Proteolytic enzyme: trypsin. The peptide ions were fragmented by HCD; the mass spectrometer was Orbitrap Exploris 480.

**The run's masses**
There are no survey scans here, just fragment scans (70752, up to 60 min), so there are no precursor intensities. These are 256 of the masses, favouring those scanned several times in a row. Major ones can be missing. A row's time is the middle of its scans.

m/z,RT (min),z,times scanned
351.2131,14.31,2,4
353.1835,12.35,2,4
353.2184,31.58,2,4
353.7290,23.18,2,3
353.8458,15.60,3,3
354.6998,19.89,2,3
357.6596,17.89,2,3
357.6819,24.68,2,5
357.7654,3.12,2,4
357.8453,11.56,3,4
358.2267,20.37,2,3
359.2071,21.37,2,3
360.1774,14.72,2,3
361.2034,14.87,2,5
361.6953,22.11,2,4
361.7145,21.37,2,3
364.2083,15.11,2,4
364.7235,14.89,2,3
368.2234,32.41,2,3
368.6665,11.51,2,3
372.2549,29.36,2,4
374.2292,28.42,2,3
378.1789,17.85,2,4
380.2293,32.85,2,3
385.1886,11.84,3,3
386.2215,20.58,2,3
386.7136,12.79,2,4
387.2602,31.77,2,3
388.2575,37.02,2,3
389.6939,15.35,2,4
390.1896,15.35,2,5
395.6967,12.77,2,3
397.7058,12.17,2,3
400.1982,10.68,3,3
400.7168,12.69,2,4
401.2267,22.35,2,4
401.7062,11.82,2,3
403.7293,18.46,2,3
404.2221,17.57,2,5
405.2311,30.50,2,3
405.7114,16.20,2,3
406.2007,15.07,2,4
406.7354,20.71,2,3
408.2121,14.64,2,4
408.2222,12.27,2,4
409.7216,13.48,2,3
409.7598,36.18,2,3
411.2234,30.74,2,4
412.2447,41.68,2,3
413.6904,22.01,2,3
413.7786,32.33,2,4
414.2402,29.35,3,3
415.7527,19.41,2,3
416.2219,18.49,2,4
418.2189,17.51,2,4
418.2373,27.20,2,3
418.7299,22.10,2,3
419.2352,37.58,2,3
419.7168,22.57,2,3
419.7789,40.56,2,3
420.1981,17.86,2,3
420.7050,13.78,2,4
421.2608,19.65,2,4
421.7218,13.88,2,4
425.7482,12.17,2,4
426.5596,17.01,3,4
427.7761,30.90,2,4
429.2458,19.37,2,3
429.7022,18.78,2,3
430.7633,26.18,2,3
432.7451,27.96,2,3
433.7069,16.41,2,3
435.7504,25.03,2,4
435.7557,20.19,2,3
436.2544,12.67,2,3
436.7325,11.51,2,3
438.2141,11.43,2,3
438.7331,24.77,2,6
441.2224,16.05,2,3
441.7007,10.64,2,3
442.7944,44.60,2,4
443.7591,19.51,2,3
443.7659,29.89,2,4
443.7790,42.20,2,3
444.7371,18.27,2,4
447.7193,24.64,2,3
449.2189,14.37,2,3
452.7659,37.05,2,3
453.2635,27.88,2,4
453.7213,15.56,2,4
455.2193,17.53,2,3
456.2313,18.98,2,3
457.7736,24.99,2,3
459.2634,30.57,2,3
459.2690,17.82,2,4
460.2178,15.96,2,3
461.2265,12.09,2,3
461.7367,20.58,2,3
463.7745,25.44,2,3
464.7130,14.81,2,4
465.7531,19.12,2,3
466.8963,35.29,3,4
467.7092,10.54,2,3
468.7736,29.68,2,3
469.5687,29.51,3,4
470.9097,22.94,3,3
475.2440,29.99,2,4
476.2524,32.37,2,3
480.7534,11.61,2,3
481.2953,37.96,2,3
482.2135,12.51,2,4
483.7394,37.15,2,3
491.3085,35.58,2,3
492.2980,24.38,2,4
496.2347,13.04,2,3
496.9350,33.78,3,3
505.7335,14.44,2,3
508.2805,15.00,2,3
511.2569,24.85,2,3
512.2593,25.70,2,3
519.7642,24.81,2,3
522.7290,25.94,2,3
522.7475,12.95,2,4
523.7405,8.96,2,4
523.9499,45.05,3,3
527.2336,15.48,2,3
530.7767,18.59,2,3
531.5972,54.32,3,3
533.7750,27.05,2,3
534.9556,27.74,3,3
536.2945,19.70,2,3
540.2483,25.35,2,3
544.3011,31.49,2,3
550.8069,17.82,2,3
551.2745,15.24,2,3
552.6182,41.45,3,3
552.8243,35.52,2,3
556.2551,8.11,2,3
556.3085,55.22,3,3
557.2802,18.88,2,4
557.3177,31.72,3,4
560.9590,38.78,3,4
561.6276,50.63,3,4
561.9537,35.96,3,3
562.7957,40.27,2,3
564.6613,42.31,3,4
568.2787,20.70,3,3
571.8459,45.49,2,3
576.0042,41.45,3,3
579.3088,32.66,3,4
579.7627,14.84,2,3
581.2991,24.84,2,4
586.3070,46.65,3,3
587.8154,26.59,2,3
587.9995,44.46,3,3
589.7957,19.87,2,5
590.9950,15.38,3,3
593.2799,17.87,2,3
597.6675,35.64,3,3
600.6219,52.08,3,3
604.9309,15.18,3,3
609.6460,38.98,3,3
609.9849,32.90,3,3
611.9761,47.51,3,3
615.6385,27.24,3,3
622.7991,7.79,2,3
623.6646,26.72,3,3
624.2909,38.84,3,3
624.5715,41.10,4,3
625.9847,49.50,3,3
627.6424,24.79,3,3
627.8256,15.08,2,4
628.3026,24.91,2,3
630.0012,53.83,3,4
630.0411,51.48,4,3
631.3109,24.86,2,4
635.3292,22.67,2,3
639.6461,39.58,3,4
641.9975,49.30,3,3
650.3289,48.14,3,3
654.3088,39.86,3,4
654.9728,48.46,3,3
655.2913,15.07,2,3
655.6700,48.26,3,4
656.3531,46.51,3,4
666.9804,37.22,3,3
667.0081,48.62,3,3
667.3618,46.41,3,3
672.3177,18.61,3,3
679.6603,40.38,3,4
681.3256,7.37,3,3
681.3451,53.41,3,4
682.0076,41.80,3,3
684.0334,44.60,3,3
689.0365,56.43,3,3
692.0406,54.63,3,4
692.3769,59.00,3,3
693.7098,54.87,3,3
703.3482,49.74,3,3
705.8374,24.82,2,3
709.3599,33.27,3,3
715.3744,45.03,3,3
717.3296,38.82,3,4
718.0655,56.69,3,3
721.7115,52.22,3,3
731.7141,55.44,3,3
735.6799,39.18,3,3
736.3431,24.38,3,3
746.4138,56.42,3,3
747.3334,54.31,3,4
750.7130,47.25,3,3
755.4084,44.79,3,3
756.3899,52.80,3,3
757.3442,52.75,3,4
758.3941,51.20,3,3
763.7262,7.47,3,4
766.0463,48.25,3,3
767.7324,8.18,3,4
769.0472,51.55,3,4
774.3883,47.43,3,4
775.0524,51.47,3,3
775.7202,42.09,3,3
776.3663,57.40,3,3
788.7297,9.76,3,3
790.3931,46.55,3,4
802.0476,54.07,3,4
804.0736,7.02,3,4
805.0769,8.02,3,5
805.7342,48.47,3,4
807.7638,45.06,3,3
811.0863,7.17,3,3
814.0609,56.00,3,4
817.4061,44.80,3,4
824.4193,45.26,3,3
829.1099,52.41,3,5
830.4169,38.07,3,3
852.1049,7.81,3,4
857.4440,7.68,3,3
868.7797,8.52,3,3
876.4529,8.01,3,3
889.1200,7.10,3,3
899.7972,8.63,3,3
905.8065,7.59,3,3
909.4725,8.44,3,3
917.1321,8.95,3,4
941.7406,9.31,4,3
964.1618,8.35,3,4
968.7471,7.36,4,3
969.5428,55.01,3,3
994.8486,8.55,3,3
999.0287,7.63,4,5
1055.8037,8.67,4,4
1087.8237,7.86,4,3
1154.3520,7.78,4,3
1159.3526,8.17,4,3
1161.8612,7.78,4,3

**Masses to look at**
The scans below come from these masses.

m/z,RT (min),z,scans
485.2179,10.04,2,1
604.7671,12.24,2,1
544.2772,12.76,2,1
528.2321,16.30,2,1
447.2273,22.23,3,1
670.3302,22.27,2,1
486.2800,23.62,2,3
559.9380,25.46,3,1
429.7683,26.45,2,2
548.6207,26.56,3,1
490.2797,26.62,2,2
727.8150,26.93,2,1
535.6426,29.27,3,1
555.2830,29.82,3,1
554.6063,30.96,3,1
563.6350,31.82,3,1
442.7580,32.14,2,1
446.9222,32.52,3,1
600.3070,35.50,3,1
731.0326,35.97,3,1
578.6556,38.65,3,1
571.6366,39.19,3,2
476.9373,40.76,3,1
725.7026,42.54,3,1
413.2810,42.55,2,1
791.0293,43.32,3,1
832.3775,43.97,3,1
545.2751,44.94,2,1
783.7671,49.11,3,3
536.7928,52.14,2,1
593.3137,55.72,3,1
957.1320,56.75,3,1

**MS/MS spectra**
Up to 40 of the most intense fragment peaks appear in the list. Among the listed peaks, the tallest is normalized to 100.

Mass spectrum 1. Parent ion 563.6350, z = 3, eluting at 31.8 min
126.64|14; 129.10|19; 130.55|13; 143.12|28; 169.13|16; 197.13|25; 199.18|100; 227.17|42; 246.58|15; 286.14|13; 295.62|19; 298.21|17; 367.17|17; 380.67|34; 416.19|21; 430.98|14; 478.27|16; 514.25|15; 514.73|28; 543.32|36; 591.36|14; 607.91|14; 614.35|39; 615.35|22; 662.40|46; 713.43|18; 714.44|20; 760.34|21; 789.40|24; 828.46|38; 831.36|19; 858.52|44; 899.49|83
Matched peaks: 478.27 [y4] | 591.36 [y5 +L] | 662.40 [y6 +A] | 858.52 [y8 +PV] | 760.34 [b7] | 380.67 [b7^2+] | 416.19 [b8^2+ +A] | 514.25 [b10^2+ +PV] | 143.12 [a2]
Leading candidate: AVHEGEHAPVALVFGR [probable]
Likely interfering peptide: LIADVAPSAIR (2+, m/z 563.34): 227.17 [b2] | 298.21 [b3] | 543.32 [y5] | 713.43 [y7] | 828.46 [y8] | 899.49 [y9]

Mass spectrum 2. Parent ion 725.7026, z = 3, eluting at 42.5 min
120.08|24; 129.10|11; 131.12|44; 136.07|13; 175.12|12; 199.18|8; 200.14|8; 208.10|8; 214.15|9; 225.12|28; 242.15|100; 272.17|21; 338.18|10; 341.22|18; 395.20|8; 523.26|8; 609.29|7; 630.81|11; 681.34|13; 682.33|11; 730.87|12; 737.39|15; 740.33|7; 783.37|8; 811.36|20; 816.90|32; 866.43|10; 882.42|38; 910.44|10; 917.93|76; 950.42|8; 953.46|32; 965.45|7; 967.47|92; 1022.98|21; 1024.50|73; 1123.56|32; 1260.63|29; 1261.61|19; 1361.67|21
Matched peaks: 175.12 [y1 +R] | 338.18 [y2 +Y] | 395.20 [y3 +G] | 523.26 [y4 +Q] | 737.39 [y6 +TI] | 866.43 [y7 +E] | 953.46 [y8 +S] | 1024.50 [y9 +A] | 1123.56 [y10 +V] | 1260.63 [y11 +H] | 630.81 [y11^2+] | 1361.67 [y12 +T] | 681.34 [y12^2+] | 730.87 [y13^2+ +V] | 816.90 [y15^2+ +GD] | 882.42 [y16^2+ +M] | 917.93 [y17^2+ +A] | 967.47 [y18^2+ +V] | 242.15 [b2 +IQ] | 341.22 [b3 +V] | 1022.98 [y19-NH3^2+] | 225.12 [b2-NH3] | 910.44 [b18-H2O^2+] | 214.15 [a2] | 136.07 [immonium Y]
Leading candidate: IQVAMGDVTHVASETIQGYR [confident]

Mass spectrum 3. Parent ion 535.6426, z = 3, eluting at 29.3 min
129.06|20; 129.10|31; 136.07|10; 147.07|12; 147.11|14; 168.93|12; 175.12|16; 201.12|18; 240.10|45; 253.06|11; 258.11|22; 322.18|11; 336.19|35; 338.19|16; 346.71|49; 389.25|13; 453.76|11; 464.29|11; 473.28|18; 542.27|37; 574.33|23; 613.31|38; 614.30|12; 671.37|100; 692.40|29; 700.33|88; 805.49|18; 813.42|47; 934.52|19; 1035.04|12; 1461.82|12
Matched peaks: no ion series assigned
Leading candidate: no peptide assigned

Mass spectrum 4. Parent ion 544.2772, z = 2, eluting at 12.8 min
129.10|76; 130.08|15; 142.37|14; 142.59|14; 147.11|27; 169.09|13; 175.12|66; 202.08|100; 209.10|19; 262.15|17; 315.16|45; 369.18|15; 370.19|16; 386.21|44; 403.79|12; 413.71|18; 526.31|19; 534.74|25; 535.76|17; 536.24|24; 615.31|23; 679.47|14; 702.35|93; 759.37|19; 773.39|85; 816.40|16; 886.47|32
Matched peaks: 175.12 [y1 +R] | 386.21 [y3 +PN] | 615.31 [y5 +TQ] | 773.39 [y7 +AS] | 886.47 [y8 +L] | 202.08 [b2 +SN] | 315.16 [b3 +L] | 702.35 [b7] | 369.18 [y3-NH3] | 535.76 [p-NH3^2+]
Leading candidate: SNLASTQPNR [confident]

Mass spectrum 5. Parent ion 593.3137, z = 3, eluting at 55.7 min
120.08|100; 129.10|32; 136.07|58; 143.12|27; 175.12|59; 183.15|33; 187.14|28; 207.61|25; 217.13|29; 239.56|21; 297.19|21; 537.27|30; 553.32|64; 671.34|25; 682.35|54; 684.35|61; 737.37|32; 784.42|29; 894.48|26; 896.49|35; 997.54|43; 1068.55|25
Matched peaks: 175.12 [y1 +R] | 537.27 [y5] | 684.35 [y6 +F] | 894.48 [y8 +PL] | 737.37 [b7] | 120.08 [immonium F]
Leading candidate: KPDDLPAFPLFSAFGR [probable]

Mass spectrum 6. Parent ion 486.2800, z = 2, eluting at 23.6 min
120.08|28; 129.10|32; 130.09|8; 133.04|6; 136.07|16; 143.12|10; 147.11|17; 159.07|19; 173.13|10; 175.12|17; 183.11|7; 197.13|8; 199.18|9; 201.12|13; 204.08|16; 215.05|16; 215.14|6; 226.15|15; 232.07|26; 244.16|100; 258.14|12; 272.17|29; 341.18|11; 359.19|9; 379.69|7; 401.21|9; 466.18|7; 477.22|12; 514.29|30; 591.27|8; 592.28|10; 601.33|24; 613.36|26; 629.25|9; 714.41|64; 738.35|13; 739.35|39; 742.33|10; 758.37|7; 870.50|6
Matched peaks: 175.12 [y1 +R] | 272.17 [y2 +P] | 401.21 [y3 +E] | 514.29 [y4 +I] | 613.36 [y5 +V] | 714.41 [y6 +T] | 870.50 [y8 +GV] | 159.07 [b2 +TG] | 258.14 [b3 +V] | 359.19 [b4 +T] | 341.18 [b4-H2O]
Leading candidate: TGVTVIEPR [confident]

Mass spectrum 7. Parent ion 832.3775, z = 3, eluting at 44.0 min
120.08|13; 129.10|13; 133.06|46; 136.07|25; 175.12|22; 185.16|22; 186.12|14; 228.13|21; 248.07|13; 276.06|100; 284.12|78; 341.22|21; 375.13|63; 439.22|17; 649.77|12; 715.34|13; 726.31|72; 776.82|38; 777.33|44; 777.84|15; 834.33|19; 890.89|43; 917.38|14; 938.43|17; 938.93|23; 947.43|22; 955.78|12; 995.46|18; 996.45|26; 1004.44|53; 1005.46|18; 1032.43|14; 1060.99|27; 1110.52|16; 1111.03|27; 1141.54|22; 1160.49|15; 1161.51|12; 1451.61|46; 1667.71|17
Matched peaks: 175.12 [y1 +R] | 439.22 [y3 +TY] | 917.38 [y7] | 1032.43 [y8 +D] | 1160.49 [y9 +Q] | 1451.61 [y12 +PGH] | 726.31 [y12^2+] | 776.82 [y13^2+ +T] | 1667.71 [y14 +D] | 834.33 [y14^2+] | 890.89 [y15^2+ +L] | 947.43 [y16^2+ +L] | 1004.44 [y17^2+ +N] | 1060.99 [y18^2+ +I] | 1110.52 [y19^2+ +V] | 276.06 [b2 +DC[Carbamidomethyl]] | 375.13 [b3 +V] | 715.34 [b6 +INL] | 1141.54 [b10] | 938.43 [y16-H2O^2+] | 938.93 [y16-NH3^2+] | 995.46 [y17-H2O^2+] | 248.07 [a2] | 228.13 [int. IN] | 341.22 [int. INL] | 120.08 [immonium F] | 136.07 [immonium Y] | 777.33 [y13^2+ M+1] | 1111.03 [y19^2+ M+1]
Leading candidate: DC[Carbamidomethyl]VINLLDTPGHQDFSEDTYR [confident]

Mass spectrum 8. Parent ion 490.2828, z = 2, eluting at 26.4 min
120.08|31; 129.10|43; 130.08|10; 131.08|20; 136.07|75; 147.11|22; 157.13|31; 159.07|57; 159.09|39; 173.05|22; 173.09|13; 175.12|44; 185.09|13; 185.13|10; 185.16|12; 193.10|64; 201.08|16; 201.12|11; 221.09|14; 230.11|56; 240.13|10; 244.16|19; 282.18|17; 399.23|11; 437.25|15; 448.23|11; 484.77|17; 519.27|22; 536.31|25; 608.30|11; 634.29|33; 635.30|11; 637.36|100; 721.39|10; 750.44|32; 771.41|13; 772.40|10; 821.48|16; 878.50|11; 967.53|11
Matched peaks: 175.12 [y1 +R] | 437.25 [y3 +VY] | 536.31 [y4 +V] | 637.36 [y5 +T] | 750.44 [y6 +I] | 821.48 [y7 +A] | 878.50 [y8 +G] | 159.07 [b2 +TG] | 230.11 [b3 +A] | 131.08 [a2] | 157.13 [int. AI-CO] | 185.13 [int. AI] | 201.12 [int. TV] | 136.07 [immonium Y]
Leading candidate: TGAITVVYR [confident]

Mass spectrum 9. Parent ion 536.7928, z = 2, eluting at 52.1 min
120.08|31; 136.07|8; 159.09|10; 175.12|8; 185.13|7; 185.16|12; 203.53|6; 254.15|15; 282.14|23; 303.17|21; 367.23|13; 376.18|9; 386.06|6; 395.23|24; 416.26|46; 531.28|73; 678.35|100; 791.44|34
Matched peaks: 175.12 [y1 +R] | 303.17 [y3 +GA] | 416.26 [y4 +L] | 531.28 [y5 +D] | 678.35 [y6 +F] | 791.44 [y7 +L] | 282.14 [b3 +[Gln->pyro-Glu]-QAV] | 395.23 [b4 +L] | 254.15 [a3] | 367.23 [a4] | 376.18 [int. LFD] | 120.08 [immonium F]
Leading candidate: [Gln->pyro-Glu]-QAVLFDLGAR [confident]

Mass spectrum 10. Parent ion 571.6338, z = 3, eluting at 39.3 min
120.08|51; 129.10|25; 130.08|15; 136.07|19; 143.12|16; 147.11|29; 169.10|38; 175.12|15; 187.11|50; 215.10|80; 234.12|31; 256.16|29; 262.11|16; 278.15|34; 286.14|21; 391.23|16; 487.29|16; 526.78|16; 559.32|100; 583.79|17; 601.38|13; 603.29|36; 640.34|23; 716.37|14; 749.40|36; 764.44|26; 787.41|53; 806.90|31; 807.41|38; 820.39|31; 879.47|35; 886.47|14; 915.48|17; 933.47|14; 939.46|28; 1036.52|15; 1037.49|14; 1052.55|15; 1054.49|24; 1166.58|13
Matched peaks: 147.11 [y1 +K] | 278.15 [y2 +M] | 391.23 [y3 +L] | 559.32 [y5 +PA] | 915.48 [y8 +QID] | 1052.55 [y9 +H] | 526.78 [y9^2+] | 1166.58 [y10 +N] | 583.79 [y10^2+] | 640.34 [y11^2+ +L] | 749.40 [y13^2+ +AF] | 806.90 [y14^2+ +D] | 215.10 [b2 +VD] | 286.14 [b3 +A] | 129.10 [y1-H2O] | 130.08 [y1-NH3] | 187.11 [a2] | 169.10 [int. PA] | 120.08 [immonium F] | 807.41 [y14^2+ M+1]
Leading candidate: VDAFLNHQIDPALMK at M+1 [confident]

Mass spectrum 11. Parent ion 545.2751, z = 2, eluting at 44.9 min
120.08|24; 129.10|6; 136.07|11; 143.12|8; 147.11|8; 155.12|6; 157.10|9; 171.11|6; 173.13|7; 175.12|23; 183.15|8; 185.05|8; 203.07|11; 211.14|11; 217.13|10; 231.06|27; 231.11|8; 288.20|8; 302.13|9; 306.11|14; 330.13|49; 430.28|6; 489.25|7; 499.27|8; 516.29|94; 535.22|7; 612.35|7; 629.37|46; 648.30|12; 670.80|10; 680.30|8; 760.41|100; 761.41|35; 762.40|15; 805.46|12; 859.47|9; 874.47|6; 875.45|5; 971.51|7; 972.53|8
Matched peaks: 175.12 [y1 +R] | 516.29 [y4 +PLM] | 629.37 [y5 +L] | 760.41 [y6 +M] | 231.06 [b2 +DD] | 330.13 [b3 +V] | 499.27 [y4-NH3] | 612.35 [y5-NH3] | 203.07 [a2] | 302.13 [a3] | 183.15 [int. LP-CO] | 211.14 [int. LP] | 231.11 [int. VM]
Leading candidate: DDVMLPLMR [probable]

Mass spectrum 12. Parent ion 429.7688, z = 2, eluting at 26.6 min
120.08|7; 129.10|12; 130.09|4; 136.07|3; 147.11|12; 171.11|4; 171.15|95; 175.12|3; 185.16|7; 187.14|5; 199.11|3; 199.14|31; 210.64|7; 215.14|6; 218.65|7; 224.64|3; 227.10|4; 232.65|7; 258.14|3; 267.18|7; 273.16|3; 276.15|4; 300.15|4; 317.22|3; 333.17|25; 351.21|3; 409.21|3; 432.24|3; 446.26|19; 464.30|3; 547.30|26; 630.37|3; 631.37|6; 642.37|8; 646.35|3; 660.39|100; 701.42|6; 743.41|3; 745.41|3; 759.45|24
Matched peaks: 147.11 [y1 +K] | 276.15 [y2 +E] | 333.17 [y3 +G] | 446.26 [y4 +I] | 547.30 [y5 +T] | 660.39 [y6 +L] | 759.45 [y7 +V] | 199.14 [b2 +VV] | 129.10 [y1-H2O] | 130.09 [y1-NH3] | 258.14 [y2-H2O] | 642.37 [y6-H2O] | 171.15 [a2] | 171.11 [int. IG] | 187.14 [int. LT-CO] | 215.14 [int. LT] | 300.15 [int. IGE]
Leading candidate: VVLTIGEK [confident]

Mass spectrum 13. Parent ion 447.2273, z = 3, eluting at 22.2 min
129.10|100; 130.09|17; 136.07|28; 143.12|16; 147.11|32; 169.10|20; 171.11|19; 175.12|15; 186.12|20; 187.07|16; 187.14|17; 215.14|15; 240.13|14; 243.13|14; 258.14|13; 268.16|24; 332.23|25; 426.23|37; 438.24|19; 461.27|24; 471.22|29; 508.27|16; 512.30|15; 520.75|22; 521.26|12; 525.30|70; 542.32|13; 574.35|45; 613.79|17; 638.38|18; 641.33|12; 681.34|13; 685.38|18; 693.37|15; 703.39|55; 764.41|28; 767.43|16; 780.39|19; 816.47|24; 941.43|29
Matched peaks: 175.12 [y1 +R] | 641.33 [y5] | 941.43 [y8 +GNE] | 471.22 [y8^2+] | 520.75 [y9^2+ +V] | 613.79 [y11^2+ +GE] | 171.11 [b2 +IG] | 143.12 [a2]
Leading candidate: IGEVGNEEHSLR [confident]

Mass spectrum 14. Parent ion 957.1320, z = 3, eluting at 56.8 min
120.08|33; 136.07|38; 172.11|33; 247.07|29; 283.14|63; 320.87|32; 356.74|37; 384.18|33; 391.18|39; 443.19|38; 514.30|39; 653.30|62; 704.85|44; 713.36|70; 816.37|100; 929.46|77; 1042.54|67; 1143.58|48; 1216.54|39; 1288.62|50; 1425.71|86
Matched peaks: 391.18 [y3 +DEK] | 653.30 [y5 +YV] | 816.37 [y6 +Y] | 929.46 [y7 +I] | 1042.54 [y8 +L] | 1143.58 [y9 +T] | 1425.71 [y12 +PGQ] | 713.36 [y12^2+] | 247.07 [b2 +MD] | 1216.54 [b11] | 704.85 [y12-NH3^2+] | 443.19 [b4-H2O] | 283.14 [int. PGQ] | 384.18 [int. PGQT] | 136.07 [immonium Y]
Leading candidate: MDLTVNGEQLDLDPGQTLIYYVDEK [probable]

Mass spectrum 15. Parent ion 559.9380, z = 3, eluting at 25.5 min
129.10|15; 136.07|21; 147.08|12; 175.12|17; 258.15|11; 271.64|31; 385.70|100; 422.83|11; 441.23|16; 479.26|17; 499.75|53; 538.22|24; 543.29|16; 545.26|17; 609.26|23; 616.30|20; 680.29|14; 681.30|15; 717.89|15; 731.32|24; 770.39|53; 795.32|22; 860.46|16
Matched peaks: 175.12 [y1 +R] | 538.22 [y4 +SEM[Oxidation]] | 609.26 [y5 +A] | 795.32 [y7 +DA] | 441.23 [b3 +RFH] | 271.64 [b4^2+ +T] | 770.39 [b6 +LD] | 385.70 [b6^2+] | 499.75 [b8^2+ +ID] | 258.15 [y2-CH4SO] | 545.26 [y5-CH4SO] | 616.30 [y6-CH4SO] | 731.32 [y7-CH4SO]
Leading candidate: RFHTLDIDAASEM[Oxidation]R [confident]

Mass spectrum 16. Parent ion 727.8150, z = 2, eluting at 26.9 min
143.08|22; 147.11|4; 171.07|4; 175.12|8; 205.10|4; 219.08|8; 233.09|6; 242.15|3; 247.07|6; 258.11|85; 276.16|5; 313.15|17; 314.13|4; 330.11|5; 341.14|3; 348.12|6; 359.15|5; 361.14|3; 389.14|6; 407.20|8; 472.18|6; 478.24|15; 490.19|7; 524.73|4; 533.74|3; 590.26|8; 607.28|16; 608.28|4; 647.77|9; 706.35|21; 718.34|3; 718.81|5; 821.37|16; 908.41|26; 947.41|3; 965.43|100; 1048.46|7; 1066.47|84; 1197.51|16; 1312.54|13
Matched peaks: 175.12 [y1 +R] | 276.16 [y2 +T] | 407.20 [y3 +M] | 478.24 [y4 +A] | 607.28 [y5 +E] | 706.35 [y6 +V] | 821.37 [y7 +N[Deamidated]] | 908.41 [y8 +S] | 965.43 [y9 +G] | 1066.47 [y10 +T] | 533.74 [y10^2+] | 1197.51 [y11 +M] | 1312.54 [y12 +D] | 143.08 [b2 +AA] | 258.11 [b3 +D] | 389.14 [b4 +M] | 490.19 [b5 +T] | 590.26 [y5-NH3] | 947.41 [y9-H2O] | 1048.46 [y10-H2O] | 524.73 [y10-H2O^2+] | 647.77 [y12-H2O^2+] | 472.18 [b5-H2O] | 718.81 [p-H2O^2+] | 205.10 [int. MT-CO] | 219.08 [int. DM-CO] | 233.09 [int. MT] | 247.07 [int. DM] | 330.11 [int. DMT-H2O] | 348.12 [int. DMT] | 359.15 [int. GSN[Deamidated]V]
Leading candidate: AADMTGSN[Deamidated]VEAMTR [confident]

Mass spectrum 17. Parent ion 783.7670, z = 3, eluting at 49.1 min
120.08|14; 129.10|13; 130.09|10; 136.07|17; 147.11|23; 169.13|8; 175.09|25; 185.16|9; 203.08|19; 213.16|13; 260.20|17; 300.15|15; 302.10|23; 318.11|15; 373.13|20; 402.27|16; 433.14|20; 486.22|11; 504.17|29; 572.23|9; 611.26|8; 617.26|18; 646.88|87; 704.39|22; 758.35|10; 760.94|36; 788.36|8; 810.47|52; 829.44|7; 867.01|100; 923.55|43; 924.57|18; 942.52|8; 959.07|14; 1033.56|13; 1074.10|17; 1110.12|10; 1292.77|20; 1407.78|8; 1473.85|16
Matched peaks: 147.11 [y1 +K] | 260.20 [y2 +L] | 402.27 [y4 +AA] | 1292.77 [y12] | 646.88 [y12^2+] | 1407.78 [y13 +D] | 704.39 [y13^2+] | 760.94 [y14^2+ +L] | 810.47 [y15^2+ +V] | 867.01 [y16^2+ +I] | 923.55 [y17^2+ +I] | 959.07 [y18^2+ +A] | 1074.10 [y20^2+ +DD] | 203.08 [b2 +MA] | 318.11 [b3 +D] | 433.14 [b4 +D] | 504.17 [b5 +A] | 617.26 [b6 +I] | 129.10 [y1-H2O] | 130.09 [y1-NH3] | 175.09 [a2] | 185.16 [int. IV-CO] | 213.16 [int. IV] | 300.15 [int. DAI] | 302.10 [int. ADD] | 373.13 [int. ADDA]
Leading candidate: MADDAIIVLDPVNRPVIDAALK [confident]

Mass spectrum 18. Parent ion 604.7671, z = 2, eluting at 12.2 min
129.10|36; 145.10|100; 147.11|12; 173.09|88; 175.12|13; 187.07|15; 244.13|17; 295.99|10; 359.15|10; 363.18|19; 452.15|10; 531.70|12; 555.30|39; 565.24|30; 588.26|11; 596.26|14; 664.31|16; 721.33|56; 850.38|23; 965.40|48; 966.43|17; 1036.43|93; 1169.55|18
Matched peaks: 147.11 [y1 +K] | 363.18 [y3 +SE] | 565.24 [y5 +SD] | 664.31 [y6 +V] | 721.33 [y7 +G] | 965.40 [y9 +DE] | 1036.43 [y10 +A] | 173.09 [b2 +TA] | 244.13 [b3 +A] | 359.15 [b4 +D] | 129.10 [y1-H2O] | 145.10 [a2] | 187.07 [int. AD]
Leading candidate: TAADEGVSDSEK [confident]

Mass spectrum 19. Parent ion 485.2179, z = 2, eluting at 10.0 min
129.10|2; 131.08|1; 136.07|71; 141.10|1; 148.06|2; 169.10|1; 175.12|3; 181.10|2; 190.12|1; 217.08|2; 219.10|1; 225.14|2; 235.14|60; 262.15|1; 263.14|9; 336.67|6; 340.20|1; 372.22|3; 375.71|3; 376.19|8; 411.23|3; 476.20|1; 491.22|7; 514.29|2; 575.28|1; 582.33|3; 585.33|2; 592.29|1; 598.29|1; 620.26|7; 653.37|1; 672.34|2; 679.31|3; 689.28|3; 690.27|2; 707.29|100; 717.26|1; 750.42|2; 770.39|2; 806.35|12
Matched peaks: 175.12 [y1 +R] | 262.15 [y2 +S] | 376.19 [y3 +N] | 491.22 [y4 +D] | 620.26 [y5 +E] | 707.29 [y6 +S] | 806.35 [y7 +V] | 263.14 [b2 +YV] | 689.28 [y6-H2O] | 690.27 [b6-H2O] | 235.14 [a2] | 476.20 [p-H2O^2+] | 217.08 [int. SE] | 136.07 [immonium Y]
Leading candidate: YVSEDNSR [confident]

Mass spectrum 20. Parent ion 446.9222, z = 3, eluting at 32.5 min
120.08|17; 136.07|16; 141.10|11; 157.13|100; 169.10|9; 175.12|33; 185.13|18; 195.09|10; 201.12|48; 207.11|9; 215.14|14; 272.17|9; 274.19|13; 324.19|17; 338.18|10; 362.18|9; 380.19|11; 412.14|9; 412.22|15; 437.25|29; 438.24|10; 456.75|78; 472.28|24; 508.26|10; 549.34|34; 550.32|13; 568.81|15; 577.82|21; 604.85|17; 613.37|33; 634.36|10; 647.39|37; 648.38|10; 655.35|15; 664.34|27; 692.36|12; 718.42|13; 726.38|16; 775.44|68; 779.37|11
Matched peaks: 175.12 [y1 +R] | 274.19 [y2 +V] | 437.25 [y3 +Y] | 550.32 [y4 +I] | 647.39 [y5 +P] | 324.19 [y5^2+] | 718.42 [y6 +A] | 775.44 [y7 +G] | 456.75 [y8^2+ +H] | 577.82 [y10^2+ +EL] | 634.36 [y11^2+ +L] | 185.13 [b2 +AL] | 692.36 [b7] | 568.81 [y10-H2O^2+] | 157.13 [a2] | 141.10 [int. AP-CO] | 169.10 [int. AP] | 195.09 [int. HG] | 362.18 [int. ELH-H2O] | 380.19 [int. ELH] | 136.07 [immonium Y]
Leading candidate: ALELHGAPIYVR [confident]

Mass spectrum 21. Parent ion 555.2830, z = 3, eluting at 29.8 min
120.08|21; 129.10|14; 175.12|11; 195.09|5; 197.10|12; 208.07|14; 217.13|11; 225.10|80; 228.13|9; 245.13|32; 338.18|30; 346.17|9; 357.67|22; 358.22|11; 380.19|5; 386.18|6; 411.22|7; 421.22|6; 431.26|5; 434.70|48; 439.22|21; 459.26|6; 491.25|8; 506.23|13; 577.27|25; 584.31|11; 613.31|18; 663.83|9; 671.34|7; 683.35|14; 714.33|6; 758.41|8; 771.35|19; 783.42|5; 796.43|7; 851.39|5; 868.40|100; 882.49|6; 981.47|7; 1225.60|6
Matched peaks: 175.12 [y1 +R] | 506.23 [y4 +AME] | 577.27 [y5 +A] | 714.33 [y6 +H] | 357.67 [y6^2+] | 771.35 [y7 +G] | 386.18 [y7^2+] | 868.40 [y8 +P] | 434.70 [y8^2+] | 491.25 [y9^2+ +L] | 1225.60 [y11 +PF] | 613.31 [y11^2+] | 663.83 [y12^2+ +T] | 225.10 [b2 +SH] | 338.18 [b3 +L] | 439.22 [b4 +T] | 683.35 [b6 +PF] | 796.43 [b7 +L] | 421.22 [b4-H2O] | 197.10 [a2] | 195.09 [int. GH] | 217.13 [int. PF-CO] | 245.13 [int. PF] | 346.17 [int. TPF] | 459.26 [int. LTPF] | 120.08 [immonium F]
Leading candidate: SHLTPFLPGHAAMER [confident]

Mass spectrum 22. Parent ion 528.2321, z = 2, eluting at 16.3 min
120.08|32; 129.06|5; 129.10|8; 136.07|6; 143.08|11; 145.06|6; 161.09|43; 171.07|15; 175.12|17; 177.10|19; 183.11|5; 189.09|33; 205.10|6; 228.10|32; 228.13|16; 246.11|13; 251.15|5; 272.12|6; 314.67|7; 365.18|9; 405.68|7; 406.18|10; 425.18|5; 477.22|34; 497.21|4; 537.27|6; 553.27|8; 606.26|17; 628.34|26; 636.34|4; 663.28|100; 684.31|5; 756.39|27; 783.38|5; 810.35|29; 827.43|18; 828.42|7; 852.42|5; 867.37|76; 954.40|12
Matched peaks: 175.12 [y1 +R] | 406.18 [y3 +C[Carbamidomethyl]A] | 477.22 [y4 +A] | 606.26 [y5 +E] | 663.28 [y6 +G] | 810.35 [y7 +F] | 405.68 [y7^2+] | 867.37 [y8 +G] | 954.40 [y9 +S] | 189.09 [b2 +TS] | 246.11 [b3 +G] | 425.18 [y8-H2O^2+] | 171.07 [b2-H2O] | 228.10 [b3-H2O] | 161.09 [a2] | 145.06 [int. SG] | 177.10 [int. GF-CO] | 205.10 [int. GF] | 120.08 [immonium F]
Leading candidate: TSGFGEAC[Carbamidomethyl]AR [confident]

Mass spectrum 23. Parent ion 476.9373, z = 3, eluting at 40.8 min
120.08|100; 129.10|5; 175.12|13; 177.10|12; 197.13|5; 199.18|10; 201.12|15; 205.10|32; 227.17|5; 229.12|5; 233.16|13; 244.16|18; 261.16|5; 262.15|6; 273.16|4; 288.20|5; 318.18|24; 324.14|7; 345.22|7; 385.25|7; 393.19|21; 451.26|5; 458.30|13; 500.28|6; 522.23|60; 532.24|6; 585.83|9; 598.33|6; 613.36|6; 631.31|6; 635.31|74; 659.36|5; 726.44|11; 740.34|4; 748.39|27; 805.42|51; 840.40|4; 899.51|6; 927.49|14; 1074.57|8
Matched peaks: 175.12 [y1 +R] | 288.20 [y2 +L] | 345.22 [y3 +G] | 458.30 [y4 +L] | 840.40 [b7-H2O] | 120.08 [immonium F]
Leading candidate: EFRPEQAILGLR [probable]

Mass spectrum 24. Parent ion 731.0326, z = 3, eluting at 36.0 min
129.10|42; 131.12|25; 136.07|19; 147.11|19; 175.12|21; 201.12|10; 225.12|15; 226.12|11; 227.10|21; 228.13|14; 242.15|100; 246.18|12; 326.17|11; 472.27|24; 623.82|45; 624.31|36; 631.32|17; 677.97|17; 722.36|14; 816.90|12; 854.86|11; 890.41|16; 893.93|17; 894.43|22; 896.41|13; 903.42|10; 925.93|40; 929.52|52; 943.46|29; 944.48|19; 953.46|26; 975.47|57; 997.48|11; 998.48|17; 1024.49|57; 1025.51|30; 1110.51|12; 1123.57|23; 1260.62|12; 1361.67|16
Relative to scan 2, the neutral mass is about 15.99 Da heavier. The peaks in common include scan 2's b2, y1, y8, y9, y10, y11, y12 and y15^2+. Moved by the same mass, divided by the ion's charge: that scan's y16^2+ to 890.41, y17^2+ to 925.93, y18^2+ to 975.47.
Matched peaks: 175.12 [y1 +R] | 953.46 [y8] | 1024.49 [y9 +A] | 1123.57 [y10 +V] | 1260.62 [y11 +H] | 1361.67 [y12 +T] | 816.90 [y15^2+ +GDV] | 890.41 [y16^2+ +M[Oxidation]] | 925.93 [y17^2+ +A] | 975.47 [y18^2+ +V] | 242.15 [b2 +IQ] | 722.36 [y13-NH3^2+] | 893.93 [y17-CH4SO^2+] | 943.46 [y18-CH4SO^2+] | 225.12 [b2-NH3] | 201.12 [int. VT] | 228.13 [int. QV] | 136.07 [immonium Y] | 894.43 [y17-CH4SO^2+ M+1]
Leading candidate: IQVAM[Oxidation]GDVTHVASETIQGYR [probable]

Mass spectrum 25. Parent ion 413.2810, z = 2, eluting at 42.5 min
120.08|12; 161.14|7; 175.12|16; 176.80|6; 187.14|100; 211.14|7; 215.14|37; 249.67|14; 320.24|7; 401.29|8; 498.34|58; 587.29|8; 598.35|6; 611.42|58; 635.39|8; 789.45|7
Matched peaks: 175.12 [y1 +R] | 401.29 [y3 +LL] | 498.34 [y4 +P] | 249.67 [y4^2+] | 611.42 [y5 +L] | 215.14 [b2 +TI] | 187.14 [a2] | 211.14 [int. LP]
Leading candidate: TILPLLR [possible]; TLIPLLR [possible]
The sequence fits with Ile and with Leu.

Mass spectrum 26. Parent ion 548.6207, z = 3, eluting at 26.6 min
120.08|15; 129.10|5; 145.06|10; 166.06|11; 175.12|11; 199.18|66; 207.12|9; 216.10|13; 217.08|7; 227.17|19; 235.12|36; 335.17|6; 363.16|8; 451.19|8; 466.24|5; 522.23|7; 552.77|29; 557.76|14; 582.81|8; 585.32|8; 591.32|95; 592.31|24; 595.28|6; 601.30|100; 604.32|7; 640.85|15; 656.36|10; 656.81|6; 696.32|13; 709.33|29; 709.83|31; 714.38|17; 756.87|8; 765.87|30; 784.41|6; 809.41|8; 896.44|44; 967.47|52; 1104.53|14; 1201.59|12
Matched peaks: 175.12 [y1 +R] | 466.24 [y3 +QY] | 595.28 [y4 +E] | 696.32 [y5 +T] | 809.41 [y6 +L] | 896.44 [y7 +S] | 967.47 [y8 +A] | 1104.53 [y9 +H] | 552.77 [y9^2+] | 1201.59 [y10 +P] | 601.30 [y10^2+] | 709.33 [y12^2+ +SE] | 765.87 [y13^2+ +L] | 227.17 [b2 +IL] | 656.81 [y11-H2O^2+] | 756.87 [y13-H2O^2+] | 199.18 [a2] | 207.12 [int. PH-CO] | 217.08 [int. SE] | 235.12 [int. PH] | 451.19 [int. SEPH] | 709.83 [y12^2+ M+1]
Leading candidate: ILSEPHASLTEQYR [probable]

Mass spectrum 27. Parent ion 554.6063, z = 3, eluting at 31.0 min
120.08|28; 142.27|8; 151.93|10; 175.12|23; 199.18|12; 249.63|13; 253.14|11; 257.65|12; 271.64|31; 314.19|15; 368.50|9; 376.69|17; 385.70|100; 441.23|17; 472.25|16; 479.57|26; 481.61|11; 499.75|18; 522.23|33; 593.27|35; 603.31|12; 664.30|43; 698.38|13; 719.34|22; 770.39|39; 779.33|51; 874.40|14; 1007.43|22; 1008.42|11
Against scan 15, this peptide measures about 16.00 Da lighter. Recurring here: scan 15's b3, b4^2+, b6, b6^2+, b8^2+ and y1. Moved by the same mass: that scan's y4 to 522.23, y5 to 593.27, y7 to 779.33.
Matched peaks: 175.12 [y1 +R] | 522.23 [y4 +SEM] | 593.27 [y5 +A] | 664.30 [y6 +A] | 779.33 [y7 +D] | 1007.43 [y9 +DI] | 441.23 [b3 +RFH] | 271.64 [b4^2+ +T] | 770.39 [b6 +LD] | 385.70 [b6^2+] | 499.75 [b8^2+ +ID] | 874.40 [y8-H2O] | 376.69 [b6-H2O^2+] | 120.08 [immonium F]
Leading candidate: RFHTLDIDAASEMR [confident]

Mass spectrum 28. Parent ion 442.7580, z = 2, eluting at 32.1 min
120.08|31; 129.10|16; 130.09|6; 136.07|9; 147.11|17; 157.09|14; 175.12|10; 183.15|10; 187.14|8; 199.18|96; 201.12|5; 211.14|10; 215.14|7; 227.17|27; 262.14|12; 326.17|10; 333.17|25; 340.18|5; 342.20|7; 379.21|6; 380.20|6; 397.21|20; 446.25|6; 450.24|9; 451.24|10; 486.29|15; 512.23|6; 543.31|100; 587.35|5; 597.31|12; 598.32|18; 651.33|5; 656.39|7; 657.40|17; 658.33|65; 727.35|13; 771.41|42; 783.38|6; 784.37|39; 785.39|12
Matched peaks: 147.11 [y1 +K] | 262.14 [y2 +D] | 333.17 [y3 +A] | 446.25 [y4 +L] | 543.31 [y5 +P] | 658.33 [y6 +D] | 771.41 [y7 +L] | 227.17 [b2 +IL] | 342.20 [b3 +D] | 129.10 [y1-H2O] | 130.09 [y1-NH3] | 199.18 [a2] | 183.15 [int. PL-CO] | 211.14 [int. PL] | 326.17 [int. LDP] | 397.21 [int. DPLA]
Leading candidate: ILDPLADK [confident]

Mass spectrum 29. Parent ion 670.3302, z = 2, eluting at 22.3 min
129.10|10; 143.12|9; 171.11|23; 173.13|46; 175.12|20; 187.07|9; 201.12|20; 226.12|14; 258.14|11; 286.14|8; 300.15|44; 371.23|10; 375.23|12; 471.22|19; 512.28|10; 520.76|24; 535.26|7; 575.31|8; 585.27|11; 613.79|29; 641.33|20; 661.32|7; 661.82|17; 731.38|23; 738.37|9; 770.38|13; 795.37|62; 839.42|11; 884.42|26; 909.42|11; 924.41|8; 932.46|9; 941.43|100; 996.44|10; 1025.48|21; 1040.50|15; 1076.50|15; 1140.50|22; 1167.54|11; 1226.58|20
Same neutral mass as scan 13, in a different charge state and at about the same time. Recurring here: that scan's b2, y1, y5, y8, y8^2+, y9^2+ and y11^2+.
Matched peaks: 175.12 [y1 +R] | 375.23 [y3 +SL] | 512.28 [y4 +H] | 641.33 [y5 +E] | 770.38 [y6 +E] | 884.42 [y7 +N] | 941.43 [y8 +G] | 471.22 [y8^2+] | 1040.50 [y9 +V] | 520.76 [y9^2+] | 585.27 [y10^2+ +E] | 1226.58 [y11 +G] | 613.79 [y11^2+] | 171.11 [b2 +IG] | 300.15 [b3 +E] | 924.41 [y8-NH3] | 143.12 [a2] | 661.32 [p-H2O^2+] | 661.82 [p-NH3^2+] | 173.13 [int. SL-CO] | 187.07 [int. GE] | 201.12 [int. SL] | 286.14 [int. GEV]
Leading candidate: IGEVGNEEHSLR [confident]

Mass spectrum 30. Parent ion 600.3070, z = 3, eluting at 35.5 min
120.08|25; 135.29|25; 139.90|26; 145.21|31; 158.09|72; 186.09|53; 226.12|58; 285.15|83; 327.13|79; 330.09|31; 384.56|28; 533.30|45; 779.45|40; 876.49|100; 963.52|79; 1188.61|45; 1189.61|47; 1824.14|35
Matched peaks: 533.30 [y5] | 876.49 [y8 +PFV] | 963.52 [y9 +S] | 186.09 [b2 +NA] | 285.15 [b3 +V] | 158.09 [a2] | 226.12 [int. PQ] | 327.13 [int. PND] | 120.08 [immonium F]
Leading candidate: NAVPNDPQSPFVTSGLR [probable]

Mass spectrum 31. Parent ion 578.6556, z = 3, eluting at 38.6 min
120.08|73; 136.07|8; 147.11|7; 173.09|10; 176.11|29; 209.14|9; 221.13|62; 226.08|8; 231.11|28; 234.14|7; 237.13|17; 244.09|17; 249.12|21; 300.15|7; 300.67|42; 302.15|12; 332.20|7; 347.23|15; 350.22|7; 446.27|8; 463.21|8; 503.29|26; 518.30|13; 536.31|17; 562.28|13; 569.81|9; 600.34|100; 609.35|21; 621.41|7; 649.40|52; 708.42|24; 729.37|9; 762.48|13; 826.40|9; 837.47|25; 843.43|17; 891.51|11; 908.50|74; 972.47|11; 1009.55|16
Matched peaks: 147.11 [y1 +K] | 536.31 [y4 +FKN] | 649.40 [y5 +L] | 762.48 [y6 +L] | 891.51 [y7 +E] | 446.27 [y7^2+] | 843.43 [b7] | 972.47 [b8 +E] | 518.30 [y4-H2O] | 826.40 [b7-NH3] | 503.29 [int. ELLF] | 120.08 [immonium F]
Leading candidate: EIRESVEELLFKNK [possible]
Likely interfering peptide: FTAEVYVLSK (2+, m/z 578.82): 234.14 [y2] | 249.12 [b2] | 347.23 [y3] | 609.35 [y5] | 708.42 [y6] | 837.47 [y7] | 908.50 [y8] | 1009.55 [y9]

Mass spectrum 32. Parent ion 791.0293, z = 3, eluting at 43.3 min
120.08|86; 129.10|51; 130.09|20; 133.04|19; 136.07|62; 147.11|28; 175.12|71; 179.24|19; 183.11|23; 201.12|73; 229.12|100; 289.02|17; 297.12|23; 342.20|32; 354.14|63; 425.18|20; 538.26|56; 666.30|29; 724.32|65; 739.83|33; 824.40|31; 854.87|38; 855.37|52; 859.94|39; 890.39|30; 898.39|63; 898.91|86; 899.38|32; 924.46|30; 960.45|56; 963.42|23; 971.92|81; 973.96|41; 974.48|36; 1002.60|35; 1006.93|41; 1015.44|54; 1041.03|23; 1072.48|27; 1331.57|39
Matched peaks: 175.12 [y1 +R] | 538.26 [y4 +AYE] | 724.32 [y6 +AD] | 960.45 [y8 +HV] | 1331.57 [y11 +NQE] | 666.30 [y11^2+] | 739.83 [y12^2+ +F] | 854.87 [y14^2+ +ET] | 898.39 [y15^2+ +S] | 971.92 [y16^2+ +F] | 1015.44 [y17^2+ +S] | 229.12 [b2 +LD] | 342.20 [b3 +L] | 824.40 [b14^2+] | 1072.48 [y9-NH3] | 963.42 [y16-NH3^2+] | 1006.93 [y17-NH3^2+] | 201.12 [a2] | 120.08 [immonium F] | 136.07 [immonium Y] | 855.37 [y14^2+ M+1]
Leading candidate: LDLSFSETFNQEHVADAYER [confident]

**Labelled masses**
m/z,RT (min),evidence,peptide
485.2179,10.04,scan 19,YVSEDNSR
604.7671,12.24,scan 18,TAADEGVSDSEK
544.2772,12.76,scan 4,SNLASTQPNR
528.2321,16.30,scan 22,TSGFGEAC[Carbamidomethyl]AR
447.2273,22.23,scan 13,IGEVGNEEHSLR
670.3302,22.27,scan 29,IGEVGNEEHSLR
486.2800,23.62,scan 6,TGVTVIEPR
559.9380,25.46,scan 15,RFHTLDIDAASEM[Oxidation]R
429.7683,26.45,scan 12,VVLTIGEK
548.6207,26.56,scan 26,ILSEPHASLTEQYR
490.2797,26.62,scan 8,TGAITVVYR
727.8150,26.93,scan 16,AADMTGSN[Deamidated]VEAMTR
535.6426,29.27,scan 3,unknown
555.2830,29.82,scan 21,SHLTPFLPGHAAMER
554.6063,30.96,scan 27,RFHTLDIDAASEMR
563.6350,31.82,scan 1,AVHEGEHAPVALVFGR
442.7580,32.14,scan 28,ILDPLADK
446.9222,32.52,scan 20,ALELHGAPIYVR
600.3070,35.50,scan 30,NAVPNDPQSPFVTSGLR
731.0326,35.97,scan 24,IQVAM[Oxidation]GDVTHVASETIQGYR
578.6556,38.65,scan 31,EIRESVEELLFKNK (uncertain)
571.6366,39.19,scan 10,VDAFLNHQIDPALMK at M+1
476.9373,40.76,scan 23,EFRPEQAILGLR
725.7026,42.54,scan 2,IQVAMGDVTHVASETIQGYR
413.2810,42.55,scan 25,TILPLLR (I or L uncertain)
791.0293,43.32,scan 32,LDLSFSETFNQEHVADAYER
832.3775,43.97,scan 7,DC[Carbamidomethyl]VINLLDTPGHQDFSEDTYR
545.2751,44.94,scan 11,DDVMLPLMR
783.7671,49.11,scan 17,MADDAIIVLDPVNRPVIDAALK
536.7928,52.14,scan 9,[Gln->pyro-Glu]-QAVLFDLGAR
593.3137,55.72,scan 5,KPDDLPAFPLFSAFGR
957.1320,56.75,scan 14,MDLTVNGEQLDLDPGQTLIYYVDEK